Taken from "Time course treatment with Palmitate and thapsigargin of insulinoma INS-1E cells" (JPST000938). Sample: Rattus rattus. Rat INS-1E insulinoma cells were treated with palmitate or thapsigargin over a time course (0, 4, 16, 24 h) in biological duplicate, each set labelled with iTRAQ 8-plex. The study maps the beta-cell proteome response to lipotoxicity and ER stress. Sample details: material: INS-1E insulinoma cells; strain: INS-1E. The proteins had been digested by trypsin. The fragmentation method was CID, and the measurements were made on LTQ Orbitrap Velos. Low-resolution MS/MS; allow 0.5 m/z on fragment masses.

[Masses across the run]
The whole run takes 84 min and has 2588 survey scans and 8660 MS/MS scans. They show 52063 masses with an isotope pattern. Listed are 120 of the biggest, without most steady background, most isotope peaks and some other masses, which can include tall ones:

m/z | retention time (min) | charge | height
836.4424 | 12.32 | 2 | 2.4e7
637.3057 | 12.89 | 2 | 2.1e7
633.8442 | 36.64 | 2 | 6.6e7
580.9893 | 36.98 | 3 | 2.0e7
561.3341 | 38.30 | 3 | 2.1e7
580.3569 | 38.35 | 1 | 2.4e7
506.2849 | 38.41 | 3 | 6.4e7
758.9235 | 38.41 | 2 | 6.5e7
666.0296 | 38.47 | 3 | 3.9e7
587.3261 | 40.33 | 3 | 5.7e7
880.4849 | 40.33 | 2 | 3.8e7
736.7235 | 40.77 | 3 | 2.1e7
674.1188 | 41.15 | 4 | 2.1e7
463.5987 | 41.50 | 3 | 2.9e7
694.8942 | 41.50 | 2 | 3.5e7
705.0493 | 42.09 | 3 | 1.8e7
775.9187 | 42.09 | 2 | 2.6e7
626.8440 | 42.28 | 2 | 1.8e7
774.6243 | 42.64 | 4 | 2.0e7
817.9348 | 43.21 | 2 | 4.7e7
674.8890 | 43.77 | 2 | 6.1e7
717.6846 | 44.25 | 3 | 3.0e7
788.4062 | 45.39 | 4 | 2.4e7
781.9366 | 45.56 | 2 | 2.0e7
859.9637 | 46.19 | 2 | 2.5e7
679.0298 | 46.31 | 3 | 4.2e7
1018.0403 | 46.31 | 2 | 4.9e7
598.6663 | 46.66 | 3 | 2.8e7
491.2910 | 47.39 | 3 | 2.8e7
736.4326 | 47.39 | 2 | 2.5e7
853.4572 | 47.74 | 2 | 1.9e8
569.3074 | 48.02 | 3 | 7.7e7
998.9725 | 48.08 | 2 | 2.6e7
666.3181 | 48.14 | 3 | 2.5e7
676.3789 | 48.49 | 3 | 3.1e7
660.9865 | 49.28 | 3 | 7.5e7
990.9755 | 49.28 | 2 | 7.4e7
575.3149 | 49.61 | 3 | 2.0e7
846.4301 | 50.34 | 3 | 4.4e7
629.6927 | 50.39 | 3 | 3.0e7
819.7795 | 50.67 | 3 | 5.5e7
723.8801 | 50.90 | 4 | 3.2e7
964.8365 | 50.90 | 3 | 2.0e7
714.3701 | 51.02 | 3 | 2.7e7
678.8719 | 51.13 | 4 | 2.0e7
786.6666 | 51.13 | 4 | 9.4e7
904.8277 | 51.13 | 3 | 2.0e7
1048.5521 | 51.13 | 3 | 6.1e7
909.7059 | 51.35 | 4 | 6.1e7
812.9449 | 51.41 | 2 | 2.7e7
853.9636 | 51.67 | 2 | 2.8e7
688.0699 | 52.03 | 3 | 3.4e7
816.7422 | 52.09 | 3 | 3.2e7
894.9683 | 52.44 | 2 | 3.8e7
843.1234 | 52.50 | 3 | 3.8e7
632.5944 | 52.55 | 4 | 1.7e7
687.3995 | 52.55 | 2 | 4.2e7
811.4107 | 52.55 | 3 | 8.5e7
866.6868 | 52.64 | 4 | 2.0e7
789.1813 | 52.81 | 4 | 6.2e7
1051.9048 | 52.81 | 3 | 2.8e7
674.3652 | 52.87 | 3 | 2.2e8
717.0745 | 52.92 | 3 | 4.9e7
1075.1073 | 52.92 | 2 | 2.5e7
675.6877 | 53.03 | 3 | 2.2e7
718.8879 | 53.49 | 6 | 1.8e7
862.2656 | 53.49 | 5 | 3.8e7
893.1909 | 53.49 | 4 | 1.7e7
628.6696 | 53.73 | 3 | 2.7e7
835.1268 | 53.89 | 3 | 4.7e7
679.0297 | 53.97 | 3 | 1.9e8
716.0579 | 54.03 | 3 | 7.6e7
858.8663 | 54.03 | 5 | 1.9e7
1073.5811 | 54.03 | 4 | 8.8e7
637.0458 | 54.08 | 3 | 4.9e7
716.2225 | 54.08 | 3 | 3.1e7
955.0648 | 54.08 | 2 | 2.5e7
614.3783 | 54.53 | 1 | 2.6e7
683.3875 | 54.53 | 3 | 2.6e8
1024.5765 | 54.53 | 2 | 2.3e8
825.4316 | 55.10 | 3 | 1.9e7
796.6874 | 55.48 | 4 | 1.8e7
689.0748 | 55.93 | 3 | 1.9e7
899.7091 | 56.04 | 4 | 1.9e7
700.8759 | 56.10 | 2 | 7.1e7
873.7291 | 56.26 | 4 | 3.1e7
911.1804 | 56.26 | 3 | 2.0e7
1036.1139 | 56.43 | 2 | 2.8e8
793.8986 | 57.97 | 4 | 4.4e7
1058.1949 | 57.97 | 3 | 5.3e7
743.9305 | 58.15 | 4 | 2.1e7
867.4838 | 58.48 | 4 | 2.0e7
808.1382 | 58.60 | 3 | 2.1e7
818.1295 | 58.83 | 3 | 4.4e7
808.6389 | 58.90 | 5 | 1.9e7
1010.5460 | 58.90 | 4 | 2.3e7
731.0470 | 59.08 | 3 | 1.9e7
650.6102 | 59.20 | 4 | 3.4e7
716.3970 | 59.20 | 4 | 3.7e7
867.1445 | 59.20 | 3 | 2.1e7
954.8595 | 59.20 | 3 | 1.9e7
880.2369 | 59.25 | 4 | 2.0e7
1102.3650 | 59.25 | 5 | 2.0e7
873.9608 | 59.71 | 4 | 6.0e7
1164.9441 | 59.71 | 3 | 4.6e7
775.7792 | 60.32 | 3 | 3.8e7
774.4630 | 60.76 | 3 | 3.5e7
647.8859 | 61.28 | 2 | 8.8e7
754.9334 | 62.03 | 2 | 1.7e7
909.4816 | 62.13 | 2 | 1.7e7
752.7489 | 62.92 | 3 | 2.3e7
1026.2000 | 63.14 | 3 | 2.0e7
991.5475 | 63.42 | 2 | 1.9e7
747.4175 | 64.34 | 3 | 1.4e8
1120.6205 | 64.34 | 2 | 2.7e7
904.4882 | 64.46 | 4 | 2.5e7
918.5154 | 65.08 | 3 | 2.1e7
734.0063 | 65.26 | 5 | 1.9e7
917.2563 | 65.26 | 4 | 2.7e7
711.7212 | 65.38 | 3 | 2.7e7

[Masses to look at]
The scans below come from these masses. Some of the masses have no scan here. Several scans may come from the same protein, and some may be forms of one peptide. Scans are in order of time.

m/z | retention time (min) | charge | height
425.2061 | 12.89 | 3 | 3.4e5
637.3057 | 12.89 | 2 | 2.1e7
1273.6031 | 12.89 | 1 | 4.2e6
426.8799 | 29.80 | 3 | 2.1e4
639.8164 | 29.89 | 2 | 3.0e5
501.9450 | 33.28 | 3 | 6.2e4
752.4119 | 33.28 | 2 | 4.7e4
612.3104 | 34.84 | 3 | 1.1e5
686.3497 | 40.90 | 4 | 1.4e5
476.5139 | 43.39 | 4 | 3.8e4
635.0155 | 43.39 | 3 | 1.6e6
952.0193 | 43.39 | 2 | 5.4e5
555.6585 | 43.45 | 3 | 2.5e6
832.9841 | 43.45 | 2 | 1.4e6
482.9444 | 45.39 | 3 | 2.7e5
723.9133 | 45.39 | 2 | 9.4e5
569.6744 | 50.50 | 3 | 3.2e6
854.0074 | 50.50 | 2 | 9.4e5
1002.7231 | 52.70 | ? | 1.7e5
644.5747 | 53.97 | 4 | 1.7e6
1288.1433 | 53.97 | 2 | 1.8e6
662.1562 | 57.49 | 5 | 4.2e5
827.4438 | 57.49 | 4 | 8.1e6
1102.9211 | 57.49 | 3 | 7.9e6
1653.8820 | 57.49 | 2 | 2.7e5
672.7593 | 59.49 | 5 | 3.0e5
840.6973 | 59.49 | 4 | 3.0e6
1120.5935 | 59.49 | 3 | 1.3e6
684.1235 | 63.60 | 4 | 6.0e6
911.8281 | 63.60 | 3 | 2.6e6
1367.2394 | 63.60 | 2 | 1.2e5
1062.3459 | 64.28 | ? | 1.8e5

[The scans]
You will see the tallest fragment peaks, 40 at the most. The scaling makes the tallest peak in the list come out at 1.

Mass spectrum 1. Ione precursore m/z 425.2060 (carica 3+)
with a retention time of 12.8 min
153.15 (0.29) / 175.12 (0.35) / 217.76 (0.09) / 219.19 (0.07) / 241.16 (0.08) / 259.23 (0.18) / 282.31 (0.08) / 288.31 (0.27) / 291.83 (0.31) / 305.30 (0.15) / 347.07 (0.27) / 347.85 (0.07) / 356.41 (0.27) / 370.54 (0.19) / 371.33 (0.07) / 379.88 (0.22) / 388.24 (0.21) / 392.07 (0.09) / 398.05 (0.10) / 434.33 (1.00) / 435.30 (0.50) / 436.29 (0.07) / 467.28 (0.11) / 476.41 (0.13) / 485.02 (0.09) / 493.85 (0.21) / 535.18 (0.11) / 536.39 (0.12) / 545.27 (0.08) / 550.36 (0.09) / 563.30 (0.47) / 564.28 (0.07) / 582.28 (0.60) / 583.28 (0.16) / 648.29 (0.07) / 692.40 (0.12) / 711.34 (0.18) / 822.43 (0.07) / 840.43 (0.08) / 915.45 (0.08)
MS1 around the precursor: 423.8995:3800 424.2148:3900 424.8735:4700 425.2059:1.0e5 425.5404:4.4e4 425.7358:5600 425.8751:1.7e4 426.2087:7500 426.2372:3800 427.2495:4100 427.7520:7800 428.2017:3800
Candidates: {"[iTRAQ8plex]-EEEM[Oxidation]M[Oxidation]IR": "almost certain, 99%"}
Source protein: Splicing factor proline and glutamine rich (Sfpq, A0ABZ3NND6, Rattus norvegicus)
Labelled peaks:
y1	175.12
b2++	282.31
y2	288.31
y4++	291.83
y5++	356.41
b1	434.33
y3	435.30
y3 isotope	436.29
b5++	493.85
b2-H2O	545.27
b6++	550.36
b2	563.30
b2 isotope	564.28
y4	582.28
y4 isotope	583.28
b3	692.40
y5	711.34
y6-H2O	822.43
y6	840.43

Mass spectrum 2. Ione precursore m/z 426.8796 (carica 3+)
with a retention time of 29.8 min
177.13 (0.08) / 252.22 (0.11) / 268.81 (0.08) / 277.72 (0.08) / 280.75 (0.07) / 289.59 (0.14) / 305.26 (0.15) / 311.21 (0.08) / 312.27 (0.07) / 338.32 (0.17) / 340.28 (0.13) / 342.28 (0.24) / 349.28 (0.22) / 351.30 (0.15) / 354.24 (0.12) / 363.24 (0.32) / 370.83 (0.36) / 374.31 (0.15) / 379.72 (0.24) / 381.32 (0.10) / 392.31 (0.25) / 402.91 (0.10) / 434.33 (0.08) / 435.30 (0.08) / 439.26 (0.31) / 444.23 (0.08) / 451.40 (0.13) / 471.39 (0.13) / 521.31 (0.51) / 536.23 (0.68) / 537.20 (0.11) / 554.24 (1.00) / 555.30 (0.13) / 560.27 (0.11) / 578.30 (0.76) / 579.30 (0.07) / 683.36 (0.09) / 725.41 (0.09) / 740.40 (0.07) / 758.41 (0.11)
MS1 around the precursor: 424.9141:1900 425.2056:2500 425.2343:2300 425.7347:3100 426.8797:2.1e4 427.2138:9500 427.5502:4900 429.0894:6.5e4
Candidates: {"[iTRAQ8plex]-SEGFDTYR": "almost certain, 99%"}
Source protein: Proliferating cell nuclear antigen (Pcna, P04961, Rattus norvegicus)
Labelled peaks:
y4-H2O++	268.81
y4++	277.72
y2	338.32
y5-H2O++	342.28
y5++	351.30
b4-H2O++	354.24
b4++	363.24
y6-H2O++	370.83
y6++	379.72
b1	392.31
y3	439.26
y7++	444.23
b6++	471.39
b2	521.31
y4	554.24
y4 isotope	555.30
b3-H2O	560.27
b3	578.30
b3 isotope	579.30
y5-H2O	683.36
b4	725.41
y6-H2O	740.40
y6	758.41

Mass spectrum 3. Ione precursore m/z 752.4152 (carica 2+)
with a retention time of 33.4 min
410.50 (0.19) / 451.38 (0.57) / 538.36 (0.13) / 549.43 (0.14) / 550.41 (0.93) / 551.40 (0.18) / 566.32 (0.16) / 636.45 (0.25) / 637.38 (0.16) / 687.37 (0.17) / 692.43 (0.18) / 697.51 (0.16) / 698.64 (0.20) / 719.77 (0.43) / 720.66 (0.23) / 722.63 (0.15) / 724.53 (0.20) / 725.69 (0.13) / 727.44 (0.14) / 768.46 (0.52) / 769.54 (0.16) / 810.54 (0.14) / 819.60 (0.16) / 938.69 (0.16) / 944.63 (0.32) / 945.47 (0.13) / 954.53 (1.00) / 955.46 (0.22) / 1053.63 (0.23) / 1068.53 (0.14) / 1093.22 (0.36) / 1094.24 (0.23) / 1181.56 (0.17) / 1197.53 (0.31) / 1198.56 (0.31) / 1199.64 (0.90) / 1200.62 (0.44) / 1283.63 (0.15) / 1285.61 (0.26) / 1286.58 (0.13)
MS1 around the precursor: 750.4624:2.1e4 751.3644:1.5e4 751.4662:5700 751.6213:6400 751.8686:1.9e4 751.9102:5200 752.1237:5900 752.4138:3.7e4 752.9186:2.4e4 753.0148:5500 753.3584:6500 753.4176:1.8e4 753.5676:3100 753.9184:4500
Candidates: {"[iTRAQ8plex]-GGFSDADVK[iTRAQ8plex]": "highly likely, 95%"}
Source protein: Thyroid hormone receptor-associated protein 3 (Thrap3, Q5M7V8, Rattus norvegicus)
Labelled peaks:
y1	451.38
a3	538.36
y2	550.41
y2 isotope	551.40
b3	566.32
b5	768.46
b5 isotope	769.54
y6	938.69
b7	954.53
b7 isotope	955.46
b8	1053.63

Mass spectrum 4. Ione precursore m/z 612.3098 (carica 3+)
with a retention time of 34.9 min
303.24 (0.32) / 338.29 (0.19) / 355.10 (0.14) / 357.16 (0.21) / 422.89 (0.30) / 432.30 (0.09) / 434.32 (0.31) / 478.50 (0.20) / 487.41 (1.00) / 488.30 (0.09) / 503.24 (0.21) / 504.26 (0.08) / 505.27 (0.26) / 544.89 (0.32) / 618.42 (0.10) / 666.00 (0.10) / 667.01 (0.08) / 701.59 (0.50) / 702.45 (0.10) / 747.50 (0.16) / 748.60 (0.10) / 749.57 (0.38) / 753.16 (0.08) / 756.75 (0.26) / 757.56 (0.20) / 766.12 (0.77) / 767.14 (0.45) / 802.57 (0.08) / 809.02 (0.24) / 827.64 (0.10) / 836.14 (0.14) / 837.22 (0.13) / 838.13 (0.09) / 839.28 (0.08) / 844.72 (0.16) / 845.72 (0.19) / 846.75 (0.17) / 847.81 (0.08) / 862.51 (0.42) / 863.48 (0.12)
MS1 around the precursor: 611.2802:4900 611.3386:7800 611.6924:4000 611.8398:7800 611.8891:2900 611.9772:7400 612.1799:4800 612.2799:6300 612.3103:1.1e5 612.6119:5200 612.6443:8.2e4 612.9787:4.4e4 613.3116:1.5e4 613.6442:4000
Candidates: {"[iTRAQ8plex]-EALEDEANRAEAGR": "almost certain, 99%"}
Source protein: Melanoma-associated antigen E1 (Magee1, A1A5P9, Rattus norvegicus)
Labelled peaks:
y3	303.24
y8++	422.89
y4	432.30
b1	434.32
y9++	487.41
y5	503.24
y5 isotope	504.26
b2	505.27
y10++	544.89
b3	618.42
y12++	666.00
y13++	701.59
b4	747.50
b4 isotope	748.60
b12++	802.57
b5	862.51
b5 isotope	863.48

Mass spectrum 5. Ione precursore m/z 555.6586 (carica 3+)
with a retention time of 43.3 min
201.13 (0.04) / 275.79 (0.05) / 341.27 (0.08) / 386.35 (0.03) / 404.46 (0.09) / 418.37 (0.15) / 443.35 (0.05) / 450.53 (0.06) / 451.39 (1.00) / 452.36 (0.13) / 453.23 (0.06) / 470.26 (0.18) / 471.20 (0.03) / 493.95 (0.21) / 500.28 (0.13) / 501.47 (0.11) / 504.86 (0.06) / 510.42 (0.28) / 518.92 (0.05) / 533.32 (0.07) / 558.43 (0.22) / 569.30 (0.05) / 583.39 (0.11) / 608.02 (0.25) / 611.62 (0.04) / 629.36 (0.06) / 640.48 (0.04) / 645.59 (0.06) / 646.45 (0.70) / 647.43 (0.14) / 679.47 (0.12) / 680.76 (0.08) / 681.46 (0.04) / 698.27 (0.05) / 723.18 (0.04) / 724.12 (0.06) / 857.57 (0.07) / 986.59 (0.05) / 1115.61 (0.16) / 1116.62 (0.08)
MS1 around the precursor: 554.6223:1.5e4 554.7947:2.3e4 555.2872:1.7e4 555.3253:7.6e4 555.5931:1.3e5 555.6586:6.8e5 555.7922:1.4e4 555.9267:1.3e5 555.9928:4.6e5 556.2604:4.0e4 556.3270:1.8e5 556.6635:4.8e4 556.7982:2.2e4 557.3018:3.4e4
Candidates: {"[iTRAQ8plex]-IDLPNEEVK[iTRAQ8plex]": "almost certain, 99%"}
Source protein: Synaptojanin-1 (Synj1, Q62910, Rattus norvegicus)
Labelled peaks:
y2++	275.79
b1	418.37
y1	451.39
y1 isotope	452.36
b6++	493.95
y6++	510.42
b2	533.32
b8++	608.02
b3	646.45
b3 isotope	647.43
y3	679.47
b5	857.57
b6	986.59
b7	1115.61
b7 isotope	1116.62

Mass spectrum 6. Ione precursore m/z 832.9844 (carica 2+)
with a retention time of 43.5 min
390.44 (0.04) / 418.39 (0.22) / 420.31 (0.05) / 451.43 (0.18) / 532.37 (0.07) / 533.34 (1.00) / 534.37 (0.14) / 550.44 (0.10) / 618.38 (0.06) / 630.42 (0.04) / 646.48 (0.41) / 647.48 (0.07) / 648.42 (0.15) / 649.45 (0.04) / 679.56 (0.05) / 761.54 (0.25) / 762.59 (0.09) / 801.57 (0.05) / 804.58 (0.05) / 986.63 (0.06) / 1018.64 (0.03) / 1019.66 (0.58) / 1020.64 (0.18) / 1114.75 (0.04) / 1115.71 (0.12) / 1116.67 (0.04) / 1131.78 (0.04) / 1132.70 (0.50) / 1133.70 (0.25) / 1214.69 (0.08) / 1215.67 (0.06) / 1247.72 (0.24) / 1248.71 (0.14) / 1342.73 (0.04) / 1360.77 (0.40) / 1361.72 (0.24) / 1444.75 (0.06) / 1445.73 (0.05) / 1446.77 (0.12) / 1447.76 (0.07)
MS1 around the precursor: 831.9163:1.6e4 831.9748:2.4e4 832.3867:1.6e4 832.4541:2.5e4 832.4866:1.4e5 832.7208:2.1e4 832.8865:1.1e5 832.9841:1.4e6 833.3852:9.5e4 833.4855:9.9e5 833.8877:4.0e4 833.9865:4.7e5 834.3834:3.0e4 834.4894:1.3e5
Same neutral mass as scan 5, in a different charge state and at about the same time. The peaks in common include that scan's b1, b2, b3, b6, y1 and y3.
Candidates: {"[iTRAQ8plex]-IDLPNEEVK[iTRAQ8plex]": "almost certain, 99%"}
Source protein: Synaptojanin-1 (Synj1, Q62910, Rattus norvegicus)
Labelled peaks:
a1	390.44
b1	418.39
y1	451.43
y2-H2O	532.37
b2	533.34
b2 isotope	534.37
y2	550.44
a3	618.38
b3	646.48
b3 isotope	647.48
y3	679.56
b6	986.63
y6	1019.66
y6 isotope	1020.64
y7-H2O	1114.75
b7 or y7-NH3	1115.71
y7	1132.70
y7 isotope	1133.70
b8	1214.69
b8 isotope	1215.67
y8	1247.72
y8 isotope	1248.71

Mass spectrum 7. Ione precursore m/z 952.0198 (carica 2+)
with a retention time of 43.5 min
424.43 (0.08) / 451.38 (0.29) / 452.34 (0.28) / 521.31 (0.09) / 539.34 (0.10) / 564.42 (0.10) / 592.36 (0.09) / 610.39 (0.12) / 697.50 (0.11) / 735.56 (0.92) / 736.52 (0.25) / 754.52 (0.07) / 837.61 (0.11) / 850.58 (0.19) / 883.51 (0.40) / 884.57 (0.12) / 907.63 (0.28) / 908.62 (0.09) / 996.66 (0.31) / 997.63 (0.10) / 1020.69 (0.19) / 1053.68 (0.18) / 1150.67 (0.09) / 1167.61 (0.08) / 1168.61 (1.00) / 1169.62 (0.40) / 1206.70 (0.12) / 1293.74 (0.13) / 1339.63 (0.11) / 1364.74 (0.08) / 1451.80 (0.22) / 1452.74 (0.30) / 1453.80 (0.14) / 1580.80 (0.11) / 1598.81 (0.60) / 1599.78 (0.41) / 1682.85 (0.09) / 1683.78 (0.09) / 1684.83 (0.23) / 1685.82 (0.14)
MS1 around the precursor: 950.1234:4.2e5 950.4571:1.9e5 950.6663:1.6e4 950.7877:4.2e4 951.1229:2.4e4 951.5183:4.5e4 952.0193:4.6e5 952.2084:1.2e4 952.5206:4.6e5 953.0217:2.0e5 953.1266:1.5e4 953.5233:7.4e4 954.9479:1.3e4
Candidates: {"[iTRAQ8plex]-FSASGELGN[Deamidated]GNIK[iTRAQ8plex]": "highly likely, 95%"}
Source protein: Proliferating cell nuclear antigen (Pcna, P04961, Rattus norvegicus)
Labelled peaks:
a1	424.43
y1	451.38
b1	452.34
b2-H2O	521.31
b2	539.34
y2	564.42
b3-H2O	592.36
b3	610.39
b4	697.50
y4	735.56
b5	754.52
y5	850.58
b6	883.51
b6 isotope	884.57
y6	907.63
y6 isotope	908.62
b7	996.66
b7 isotope	997.63
y7	1020.69
b8	1053.68
b9-H2O	1150.67
b9	1168.61
b9 isotope	1169.62
y9	1206.70
y10	1293.74
b11	1339.63
y11	1364.74
y12	1451.80
b12	1452.74
b12 isotope	1453.80

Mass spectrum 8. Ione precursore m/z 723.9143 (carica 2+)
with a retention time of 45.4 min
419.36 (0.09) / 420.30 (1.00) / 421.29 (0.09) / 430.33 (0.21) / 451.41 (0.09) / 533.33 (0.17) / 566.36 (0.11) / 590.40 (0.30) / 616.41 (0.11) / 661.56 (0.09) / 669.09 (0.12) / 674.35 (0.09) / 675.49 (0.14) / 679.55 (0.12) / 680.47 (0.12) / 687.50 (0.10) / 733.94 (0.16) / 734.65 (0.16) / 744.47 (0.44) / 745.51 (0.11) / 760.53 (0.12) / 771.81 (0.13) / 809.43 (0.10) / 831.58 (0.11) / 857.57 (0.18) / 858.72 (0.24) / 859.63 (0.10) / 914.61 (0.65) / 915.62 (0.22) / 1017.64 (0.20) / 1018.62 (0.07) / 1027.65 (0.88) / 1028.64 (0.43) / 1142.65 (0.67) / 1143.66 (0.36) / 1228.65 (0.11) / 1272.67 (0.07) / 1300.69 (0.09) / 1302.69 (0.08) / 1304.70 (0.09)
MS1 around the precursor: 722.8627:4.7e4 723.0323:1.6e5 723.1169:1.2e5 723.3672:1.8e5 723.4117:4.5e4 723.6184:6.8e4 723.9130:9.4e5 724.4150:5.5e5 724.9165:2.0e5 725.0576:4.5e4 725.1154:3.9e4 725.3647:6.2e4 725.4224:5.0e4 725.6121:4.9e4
Candidates: {"[iTRAQ8plex]-DLGLGAGELAAR": "almost certain, 99%"}
Source protein: RCG49430 (Pcdhb7, A6J363, Rattus norvegicus)
Labelled peaks:
b1	420.30
b1 isotope	421.29
y4	430.33
b2	533.33
b3	590.40
y6	616.41
a4	675.49
y7	687.50
y8	744.47
y8 isotope	745.51
b5	760.53
b6	831.58
y9	857.57
y10	914.61
y10 isotope	915.62
b8	1017.64
b8 isotope	1018.62
y11	1027.65
y11 isotope	1028.64
b11	1272.67

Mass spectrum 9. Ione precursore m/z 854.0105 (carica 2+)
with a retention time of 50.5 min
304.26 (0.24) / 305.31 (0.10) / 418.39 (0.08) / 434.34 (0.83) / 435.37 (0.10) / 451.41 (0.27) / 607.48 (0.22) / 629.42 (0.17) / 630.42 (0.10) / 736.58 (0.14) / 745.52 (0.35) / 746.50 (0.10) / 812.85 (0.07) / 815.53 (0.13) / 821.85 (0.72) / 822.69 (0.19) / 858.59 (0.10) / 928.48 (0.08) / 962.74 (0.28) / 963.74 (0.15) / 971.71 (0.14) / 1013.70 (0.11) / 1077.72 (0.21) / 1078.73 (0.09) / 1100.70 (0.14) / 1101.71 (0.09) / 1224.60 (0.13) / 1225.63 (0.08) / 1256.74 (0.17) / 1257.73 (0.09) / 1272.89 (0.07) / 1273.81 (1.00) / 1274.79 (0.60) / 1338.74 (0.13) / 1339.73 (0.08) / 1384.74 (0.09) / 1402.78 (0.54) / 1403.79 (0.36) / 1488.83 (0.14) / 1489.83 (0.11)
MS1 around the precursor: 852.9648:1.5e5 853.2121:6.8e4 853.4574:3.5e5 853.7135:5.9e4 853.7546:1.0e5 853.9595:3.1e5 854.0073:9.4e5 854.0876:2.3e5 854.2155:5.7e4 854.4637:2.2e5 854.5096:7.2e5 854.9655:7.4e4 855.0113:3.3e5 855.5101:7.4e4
Candidates: {"[iTRAQ8plex]-EPVDIIEGVK[iTRAQ8plex]": "almost certain, 99%"}
Source protein: Succinate--CoA ligase [ADP-forming] subunit beta, mitochondrial (Sucla2, A0A8I6A1U8, Rattus norvegicus)
Labelled peaks:
b1	434.34
b1 isotope	435.37
y1	451.41
y3	607.48
b3	630.42
y4	736.58
b4	745.52
b4 isotope	746.50
b5	858.59
y6	962.74
y6 isotope	963.74
b6	971.71
y7	1077.72
y7 isotope	1078.73
b7	1100.70
b7 isotope	1101.71
b9	1256.74
b9 isotope	1257.73
y9	1273.81
y9 isotope	1274.79

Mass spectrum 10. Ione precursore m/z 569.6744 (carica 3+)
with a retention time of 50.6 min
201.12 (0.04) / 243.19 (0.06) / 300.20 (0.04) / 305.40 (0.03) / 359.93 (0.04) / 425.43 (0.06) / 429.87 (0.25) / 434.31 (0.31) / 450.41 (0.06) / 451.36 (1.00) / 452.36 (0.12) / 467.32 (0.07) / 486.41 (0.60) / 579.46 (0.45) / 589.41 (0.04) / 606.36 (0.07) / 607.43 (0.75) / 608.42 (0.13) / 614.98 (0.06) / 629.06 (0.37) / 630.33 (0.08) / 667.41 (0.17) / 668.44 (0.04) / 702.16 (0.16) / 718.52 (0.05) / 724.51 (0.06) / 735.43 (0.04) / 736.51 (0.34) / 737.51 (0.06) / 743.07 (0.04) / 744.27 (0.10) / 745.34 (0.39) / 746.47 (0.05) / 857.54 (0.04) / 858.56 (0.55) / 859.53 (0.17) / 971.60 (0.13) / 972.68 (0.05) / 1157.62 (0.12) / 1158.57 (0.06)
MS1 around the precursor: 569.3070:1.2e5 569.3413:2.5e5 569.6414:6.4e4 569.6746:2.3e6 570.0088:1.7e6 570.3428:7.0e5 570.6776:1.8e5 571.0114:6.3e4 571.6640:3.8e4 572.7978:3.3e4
The same neutral mass as scan 9, in a different charge state and at about the same time. Shared peaks include scan 9's b1, b3, b4, b5, b6, y1, y3 and y4.
Candidates: {"[iTRAQ8plex]-EPVDIIEGVK[iTRAQ8plex]": "almost certain, 99%"}
Source protein: Succinate--CoA ligase [ADP-forming] subunit beta, mitochondrial (Sucla2, A0A8I6A1U8, Rattus norvegicus)
Labelled peaks:
y5++	425.43
b5++	429.87
b1	434.31
y1	451.36
y1 isotope	452.36
b6++	486.41
b8++	579.46
y3	607.43
y3 isotope	608.42
b9++	629.06
b3	630.33
y4-H2O	718.52
y4	736.51
y4 isotope	737.51
b4	745.34
b4 isotope	746.47
b5	858.56
b5 isotope	859.53
b6	971.60
b6 isotope	972.68
b8	1157.62
b8 isotope	1158.57

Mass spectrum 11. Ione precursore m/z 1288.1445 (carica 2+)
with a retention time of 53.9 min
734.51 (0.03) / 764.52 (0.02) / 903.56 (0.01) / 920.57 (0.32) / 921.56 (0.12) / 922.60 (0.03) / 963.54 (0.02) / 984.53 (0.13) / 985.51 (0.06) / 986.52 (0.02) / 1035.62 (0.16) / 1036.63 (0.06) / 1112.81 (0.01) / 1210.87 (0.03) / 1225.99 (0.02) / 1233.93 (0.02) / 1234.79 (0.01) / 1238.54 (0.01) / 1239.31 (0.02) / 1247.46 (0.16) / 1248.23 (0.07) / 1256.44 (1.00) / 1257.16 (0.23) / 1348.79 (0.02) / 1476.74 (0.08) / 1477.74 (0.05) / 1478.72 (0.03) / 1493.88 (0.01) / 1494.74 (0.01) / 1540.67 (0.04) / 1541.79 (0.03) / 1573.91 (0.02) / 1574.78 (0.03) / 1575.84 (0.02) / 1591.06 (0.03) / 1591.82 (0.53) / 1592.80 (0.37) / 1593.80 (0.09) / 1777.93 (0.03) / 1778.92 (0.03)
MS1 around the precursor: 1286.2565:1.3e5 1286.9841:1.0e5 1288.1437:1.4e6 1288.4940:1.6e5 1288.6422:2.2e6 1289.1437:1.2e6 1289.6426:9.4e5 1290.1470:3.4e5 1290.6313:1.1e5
Candidates: {"[iTRAQ8plex]-C[Carbamidomethyl]SVIRDSLLQDGEFTM[Oxidation]DLR": "highly likely, 90%"}
Source protein: Profilin-1 (Pfn1, P62963, Rattus norvegicus)
Labelled peaks:
b5-NH3	903.56
b5	920.57
b5 isotope	921.56
y8	984.53
y8 isotope	985.51
b6	1035.62
b6 isotope	1036.63
b9	1348.79
b10	1476.74
b10 isotope	1477.74
y13	1540.67
y13 isotope	1541.79
b11-NH3	1574.78
b11-NH3 isotope	1575.84
b11	1591.82
b11 isotope	1592.80
b13	1777.93
b13 isotope	1778.92

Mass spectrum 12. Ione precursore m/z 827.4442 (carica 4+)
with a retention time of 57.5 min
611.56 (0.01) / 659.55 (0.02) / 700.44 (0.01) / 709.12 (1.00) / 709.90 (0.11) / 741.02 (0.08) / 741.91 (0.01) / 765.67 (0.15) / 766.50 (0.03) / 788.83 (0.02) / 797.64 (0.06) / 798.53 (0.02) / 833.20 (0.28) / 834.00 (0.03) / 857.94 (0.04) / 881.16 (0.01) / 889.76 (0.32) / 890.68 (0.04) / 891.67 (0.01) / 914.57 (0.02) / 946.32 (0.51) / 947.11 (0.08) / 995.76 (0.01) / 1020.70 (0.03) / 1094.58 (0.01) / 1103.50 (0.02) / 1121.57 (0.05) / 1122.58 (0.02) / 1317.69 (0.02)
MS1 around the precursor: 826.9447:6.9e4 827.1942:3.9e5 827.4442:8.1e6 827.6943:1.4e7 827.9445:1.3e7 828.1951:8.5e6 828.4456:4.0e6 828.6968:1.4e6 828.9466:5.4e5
Candidates: {"[iTRAQ8plex]-TVEEGAETPVYLALLPPDATEPHGQLVR": "highly likely, 90%"}
Source protein: Carbonyl reductase [NADPH] 3 (Cbr3, B2GV72, Rattus norvegicus)
Labelled peaks:
y13++	709.12
b11++	741.02
y14++	765.67
b12++	797.64
b13++	833.20
y16++	857.94
b14++	889.76
b15++	946.32
b7	1020.70
b8	1121.57
b8 isotope	1122.58
b10	1317.69

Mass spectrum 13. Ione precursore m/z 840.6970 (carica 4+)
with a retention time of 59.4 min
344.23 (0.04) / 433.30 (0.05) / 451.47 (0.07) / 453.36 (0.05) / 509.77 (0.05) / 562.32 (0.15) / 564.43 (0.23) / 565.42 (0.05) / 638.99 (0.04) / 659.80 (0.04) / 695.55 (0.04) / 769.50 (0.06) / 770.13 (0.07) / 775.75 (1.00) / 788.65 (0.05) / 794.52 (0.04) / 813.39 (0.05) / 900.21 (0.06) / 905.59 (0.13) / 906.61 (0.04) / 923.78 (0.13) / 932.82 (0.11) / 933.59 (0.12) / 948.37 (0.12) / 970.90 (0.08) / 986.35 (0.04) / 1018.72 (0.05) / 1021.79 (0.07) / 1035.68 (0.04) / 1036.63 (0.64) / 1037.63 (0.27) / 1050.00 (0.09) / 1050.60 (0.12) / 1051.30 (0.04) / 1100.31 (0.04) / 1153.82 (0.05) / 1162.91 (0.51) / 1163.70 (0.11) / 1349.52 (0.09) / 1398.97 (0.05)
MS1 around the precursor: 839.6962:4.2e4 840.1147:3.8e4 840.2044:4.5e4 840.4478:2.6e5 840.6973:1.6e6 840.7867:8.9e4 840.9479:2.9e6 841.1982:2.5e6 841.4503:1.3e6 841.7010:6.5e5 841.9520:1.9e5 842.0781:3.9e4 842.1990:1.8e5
Candidates: {"[iTRAQ8plex]-QEPYTLPQGFTW[Dioxidation]DALDLGDRGVLK[iTRAQ8plex]": "highly likely, 85%"}
Source protein: Glycylpeptide N-tetradecanoyltransferase 1 (Nmt1, Q8K1Q0, Rattus norvegicus)
Labelled peaks:
y1	451.47
b2	562.32
y2	564.43
y2 isotope	565.42
y9++	638.99
y10++	695.55
y18+++	775.75
y12++	788.65
a4	794.52
b5-H2O	905.59
b5-H2O isotope	906.61
y22+++	933.59
y14++	948.37
y15++	1021.79
b6	1036.63
b6 isotope	1037.63
y16++	1050.00
b16++	1100.31
y18-H2O++	1153.82
y18++	1162.91
b21++	1349.52
b22++	1398.97

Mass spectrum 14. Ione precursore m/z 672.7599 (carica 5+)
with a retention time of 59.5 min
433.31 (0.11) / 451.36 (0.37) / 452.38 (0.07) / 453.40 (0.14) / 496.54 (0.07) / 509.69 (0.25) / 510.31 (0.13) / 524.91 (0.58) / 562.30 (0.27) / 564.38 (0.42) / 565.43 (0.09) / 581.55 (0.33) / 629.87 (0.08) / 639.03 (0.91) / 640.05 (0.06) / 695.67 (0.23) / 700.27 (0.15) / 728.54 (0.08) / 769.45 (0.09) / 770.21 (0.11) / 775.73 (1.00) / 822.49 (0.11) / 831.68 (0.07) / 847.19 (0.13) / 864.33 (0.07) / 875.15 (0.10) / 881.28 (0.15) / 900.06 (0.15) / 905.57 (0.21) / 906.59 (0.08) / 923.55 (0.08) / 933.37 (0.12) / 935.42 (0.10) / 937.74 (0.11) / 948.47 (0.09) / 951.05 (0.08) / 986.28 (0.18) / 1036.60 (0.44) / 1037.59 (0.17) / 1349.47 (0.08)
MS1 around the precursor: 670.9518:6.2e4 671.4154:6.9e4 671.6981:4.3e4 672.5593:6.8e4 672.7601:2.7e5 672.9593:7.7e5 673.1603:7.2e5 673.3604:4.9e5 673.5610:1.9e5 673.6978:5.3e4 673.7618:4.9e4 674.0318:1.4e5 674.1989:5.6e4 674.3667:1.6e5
The same neutral mass as scan 13, at another charge and at about the same time. Recurring here: that scan's b6, b21++, y1, y2, y9++, y10++, y14++ and y18+++.
Candidates: {"[iTRAQ8plex]-QEPYTLPQGFTW[Dioxidation]DALDLGDRGVLK[iTRAQ8plex]": "more likely than not, 70%"}
Source protein: Glycylpeptide N-tetradecanoyltransferase 1 (Nmt1, Q8K1Q0, Rattus norvegicus), if the peptide is right
Labelled peaks:
b1	433.31
y1	451.36
y1 isotope	452.38
y6++	496.54
y7++	524.91
b2	562.30
y2	564.38
y2 isotope	565.43
y8++	581.55
y9-H2O++	629.87
y9++	639.03
y10++	695.67
y18+++	775.73
b4	822.49
y20+++	847.19
b5-H2O	905.57
b5-H2O isotope	906.59
b5	923.55
y14++	948.47
b14++	986.28
b6	1036.60
b6 isotope	1037.59
b21++	1349.47

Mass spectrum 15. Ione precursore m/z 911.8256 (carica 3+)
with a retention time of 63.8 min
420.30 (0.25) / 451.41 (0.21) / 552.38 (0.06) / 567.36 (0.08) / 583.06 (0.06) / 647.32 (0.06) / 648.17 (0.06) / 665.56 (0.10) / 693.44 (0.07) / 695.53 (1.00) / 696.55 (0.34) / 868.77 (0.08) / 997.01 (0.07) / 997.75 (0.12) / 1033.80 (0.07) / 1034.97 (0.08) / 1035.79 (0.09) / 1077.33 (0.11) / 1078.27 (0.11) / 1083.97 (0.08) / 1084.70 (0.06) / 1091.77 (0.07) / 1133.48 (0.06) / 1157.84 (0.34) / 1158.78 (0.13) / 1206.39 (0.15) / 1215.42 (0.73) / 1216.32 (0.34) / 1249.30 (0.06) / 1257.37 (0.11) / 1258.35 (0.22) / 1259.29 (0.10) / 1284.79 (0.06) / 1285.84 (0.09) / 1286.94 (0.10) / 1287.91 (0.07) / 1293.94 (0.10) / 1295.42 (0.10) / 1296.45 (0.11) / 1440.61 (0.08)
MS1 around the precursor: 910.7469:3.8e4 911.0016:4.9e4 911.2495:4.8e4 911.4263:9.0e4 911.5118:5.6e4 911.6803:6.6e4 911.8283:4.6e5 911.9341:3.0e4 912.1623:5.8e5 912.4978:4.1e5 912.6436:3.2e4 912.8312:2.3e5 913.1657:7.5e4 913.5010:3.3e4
Candidates: {"[iTRAQ8plex]-DFTSLENTVEERLTELTK[iTRAQ8plex]": "almost certain, 99%"}
Source protein: Cytoskeleton-associated protein 4 (Ckap4, D3ZH41, Rattus norvegicus)
Labelled peaks:
b1	420.30
y1	451.41
y2	552.38
b2	567.36
y7++	583.06
y3	665.56
b5	868.77
b6	997.75
y15++	1033.80
b15++	1034.97
b16++	1091.77
y17++	1157.84
y8	1293.94
b10	1440.61

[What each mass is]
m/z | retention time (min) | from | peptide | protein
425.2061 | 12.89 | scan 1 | [iTRAQ8plex]-EEEM[Oxidation]M[Oxidation]IR | Sfpq
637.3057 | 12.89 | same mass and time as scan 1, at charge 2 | [iTRAQ8plex]-EEEM[Oxidation]M[Oxidation]IR | Sfpq
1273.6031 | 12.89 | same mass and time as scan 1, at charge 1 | [iTRAQ8plex]-EEEM[Oxidation]M[Oxidation]IR | Sfpq
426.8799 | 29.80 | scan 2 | [iTRAQ8plex]-SEGFDTYR | Pcna
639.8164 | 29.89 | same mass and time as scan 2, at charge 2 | [iTRAQ8plex]-SEGFDTYR | Pcna
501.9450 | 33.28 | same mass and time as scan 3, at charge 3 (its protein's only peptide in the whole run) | [iTRAQ8plex]-GGFSDADVK[iTRAQ8plex] | Thrap3 (rests on one peptide)
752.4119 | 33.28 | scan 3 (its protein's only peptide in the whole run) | [iTRAQ8plex]-GGFSDADVK[iTRAQ8plex] | Thrap3 (rests on one peptide)
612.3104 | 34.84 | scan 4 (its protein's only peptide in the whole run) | [iTRAQ8plex]-EALEDEANRAEAGR | Magee1 (rests on one peptide)
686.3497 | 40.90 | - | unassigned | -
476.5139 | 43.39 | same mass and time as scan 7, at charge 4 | [iTRAQ8plex]-FSASGELGN[Deamidated]GNIK[iTRAQ8plex] | Pcna
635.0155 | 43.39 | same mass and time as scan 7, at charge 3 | [iTRAQ8plex]-FSASGELGN[Deamidated]GNIK[iTRAQ8plex] | Pcna
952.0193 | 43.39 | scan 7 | [iTRAQ8plex]-FSASGELGN[Deamidated]GNIK[iTRAQ8plex] | Pcna
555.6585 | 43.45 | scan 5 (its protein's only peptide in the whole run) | [iTRAQ8plex]-IDLPNEEVK[iTRAQ8plex] | Synj1 (rests on one peptide)
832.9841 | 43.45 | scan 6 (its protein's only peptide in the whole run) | [iTRAQ8plex]-IDLPNEEVK[iTRAQ8plex] | Synj1 (rests on one peptide)
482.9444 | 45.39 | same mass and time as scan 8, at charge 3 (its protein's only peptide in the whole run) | [iTRAQ8plex]-DLGLGAGELAAR | Pcdhb7 (rests on one peptide)
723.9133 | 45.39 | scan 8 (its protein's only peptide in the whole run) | [iTRAQ8plex]-DLGLGAGELAAR | Pcdhb7 (rests on one peptide)
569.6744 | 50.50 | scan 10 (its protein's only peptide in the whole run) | [iTRAQ8plex]-EPVDIIEGVK[iTRAQ8plex] | Sucla2 (rests on one peptide)
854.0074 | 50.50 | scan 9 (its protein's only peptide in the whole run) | [iTRAQ8plex]-EPVDIIEGVK[iTRAQ8plex] | Sucla2 (rests on one peptide)
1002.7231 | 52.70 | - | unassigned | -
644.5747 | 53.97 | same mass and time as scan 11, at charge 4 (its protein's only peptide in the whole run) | [iTRAQ8plex]-C[Carbamidomethyl]SVIRDSLLQDGEFTM[Oxidation]DLR | Pfn1 (rests on one peptide)
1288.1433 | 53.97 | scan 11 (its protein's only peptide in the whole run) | [iTRAQ8plex]-C[Carbamidomethyl]SVIRDSLLQDGEFTM[Oxidation]DLR | Pfn1 (rests on one peptide)
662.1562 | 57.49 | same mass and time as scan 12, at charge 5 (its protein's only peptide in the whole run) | [iTRAQ8plex]-TVEEGAETPVYLALLPPDATEPHGQLVR | Cbr3 (rests on one peptide)
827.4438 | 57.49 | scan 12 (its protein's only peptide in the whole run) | [iTRAQ8plex]-TVEEGAETPVYLALLPPDATEPHGQLVR | Cbr3 (rests on one peptide)
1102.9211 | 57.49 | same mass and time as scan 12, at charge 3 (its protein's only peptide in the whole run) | [iTRAQ8plex]-TVEEGAETPVYLALLPPDATEPHGQLVR | Cbr3 (rests on one peptide)
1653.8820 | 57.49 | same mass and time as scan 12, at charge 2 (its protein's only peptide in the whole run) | [iTRAQ8plex]-TVEEGAETPVYLALLPPDATEPHGQLVR | Cbr3 (rests on one peptide)
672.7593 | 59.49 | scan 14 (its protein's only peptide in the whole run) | [iTRAQ8plex]-QEPYTLPQGFTW[Dioxidation]DALDLGDRGVLK[iTRAQ8plex] (uncertain) | Nmt1, if the peptide is right (rests on one peptide)
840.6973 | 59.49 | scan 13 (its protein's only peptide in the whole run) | [iTRAQ8plex]-QEPYTLPQGFTW[Dioxidation]DALDLGDRGVLK[iTRAQ8plex] | Nmt1 (rests on one peptide)
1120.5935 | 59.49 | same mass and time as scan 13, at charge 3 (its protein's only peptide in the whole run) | [iTRAQ8plex]-QEPYTLPQGFTW[Dioxidation]DALDLGDRGVLK[iTRAQ8plex] | Nmt1 (rests on one peptide)
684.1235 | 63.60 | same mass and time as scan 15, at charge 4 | [iTRAQ8plex]-DFTSLENTVEERLTELTK[iTRAQ8plex] | Ckap4
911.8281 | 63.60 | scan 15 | [iTRAQ8plex]-DFTSLENTVEERLTELTK[iTRAQ8plex] | Ckap4
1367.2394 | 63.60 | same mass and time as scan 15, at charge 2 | [iTRAQ8plex]-DFTSLENTVEERLTELTK[iTRAQ8plex] | Ckap4
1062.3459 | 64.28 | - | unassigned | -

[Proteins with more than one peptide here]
- Scans 2 and 7: 2 peptides of Proliferating cell nuclear antigen (Pcna, P04961, Rattus norvegicus). These scans cover residues 54-61 and 169-181 of its 261 residues.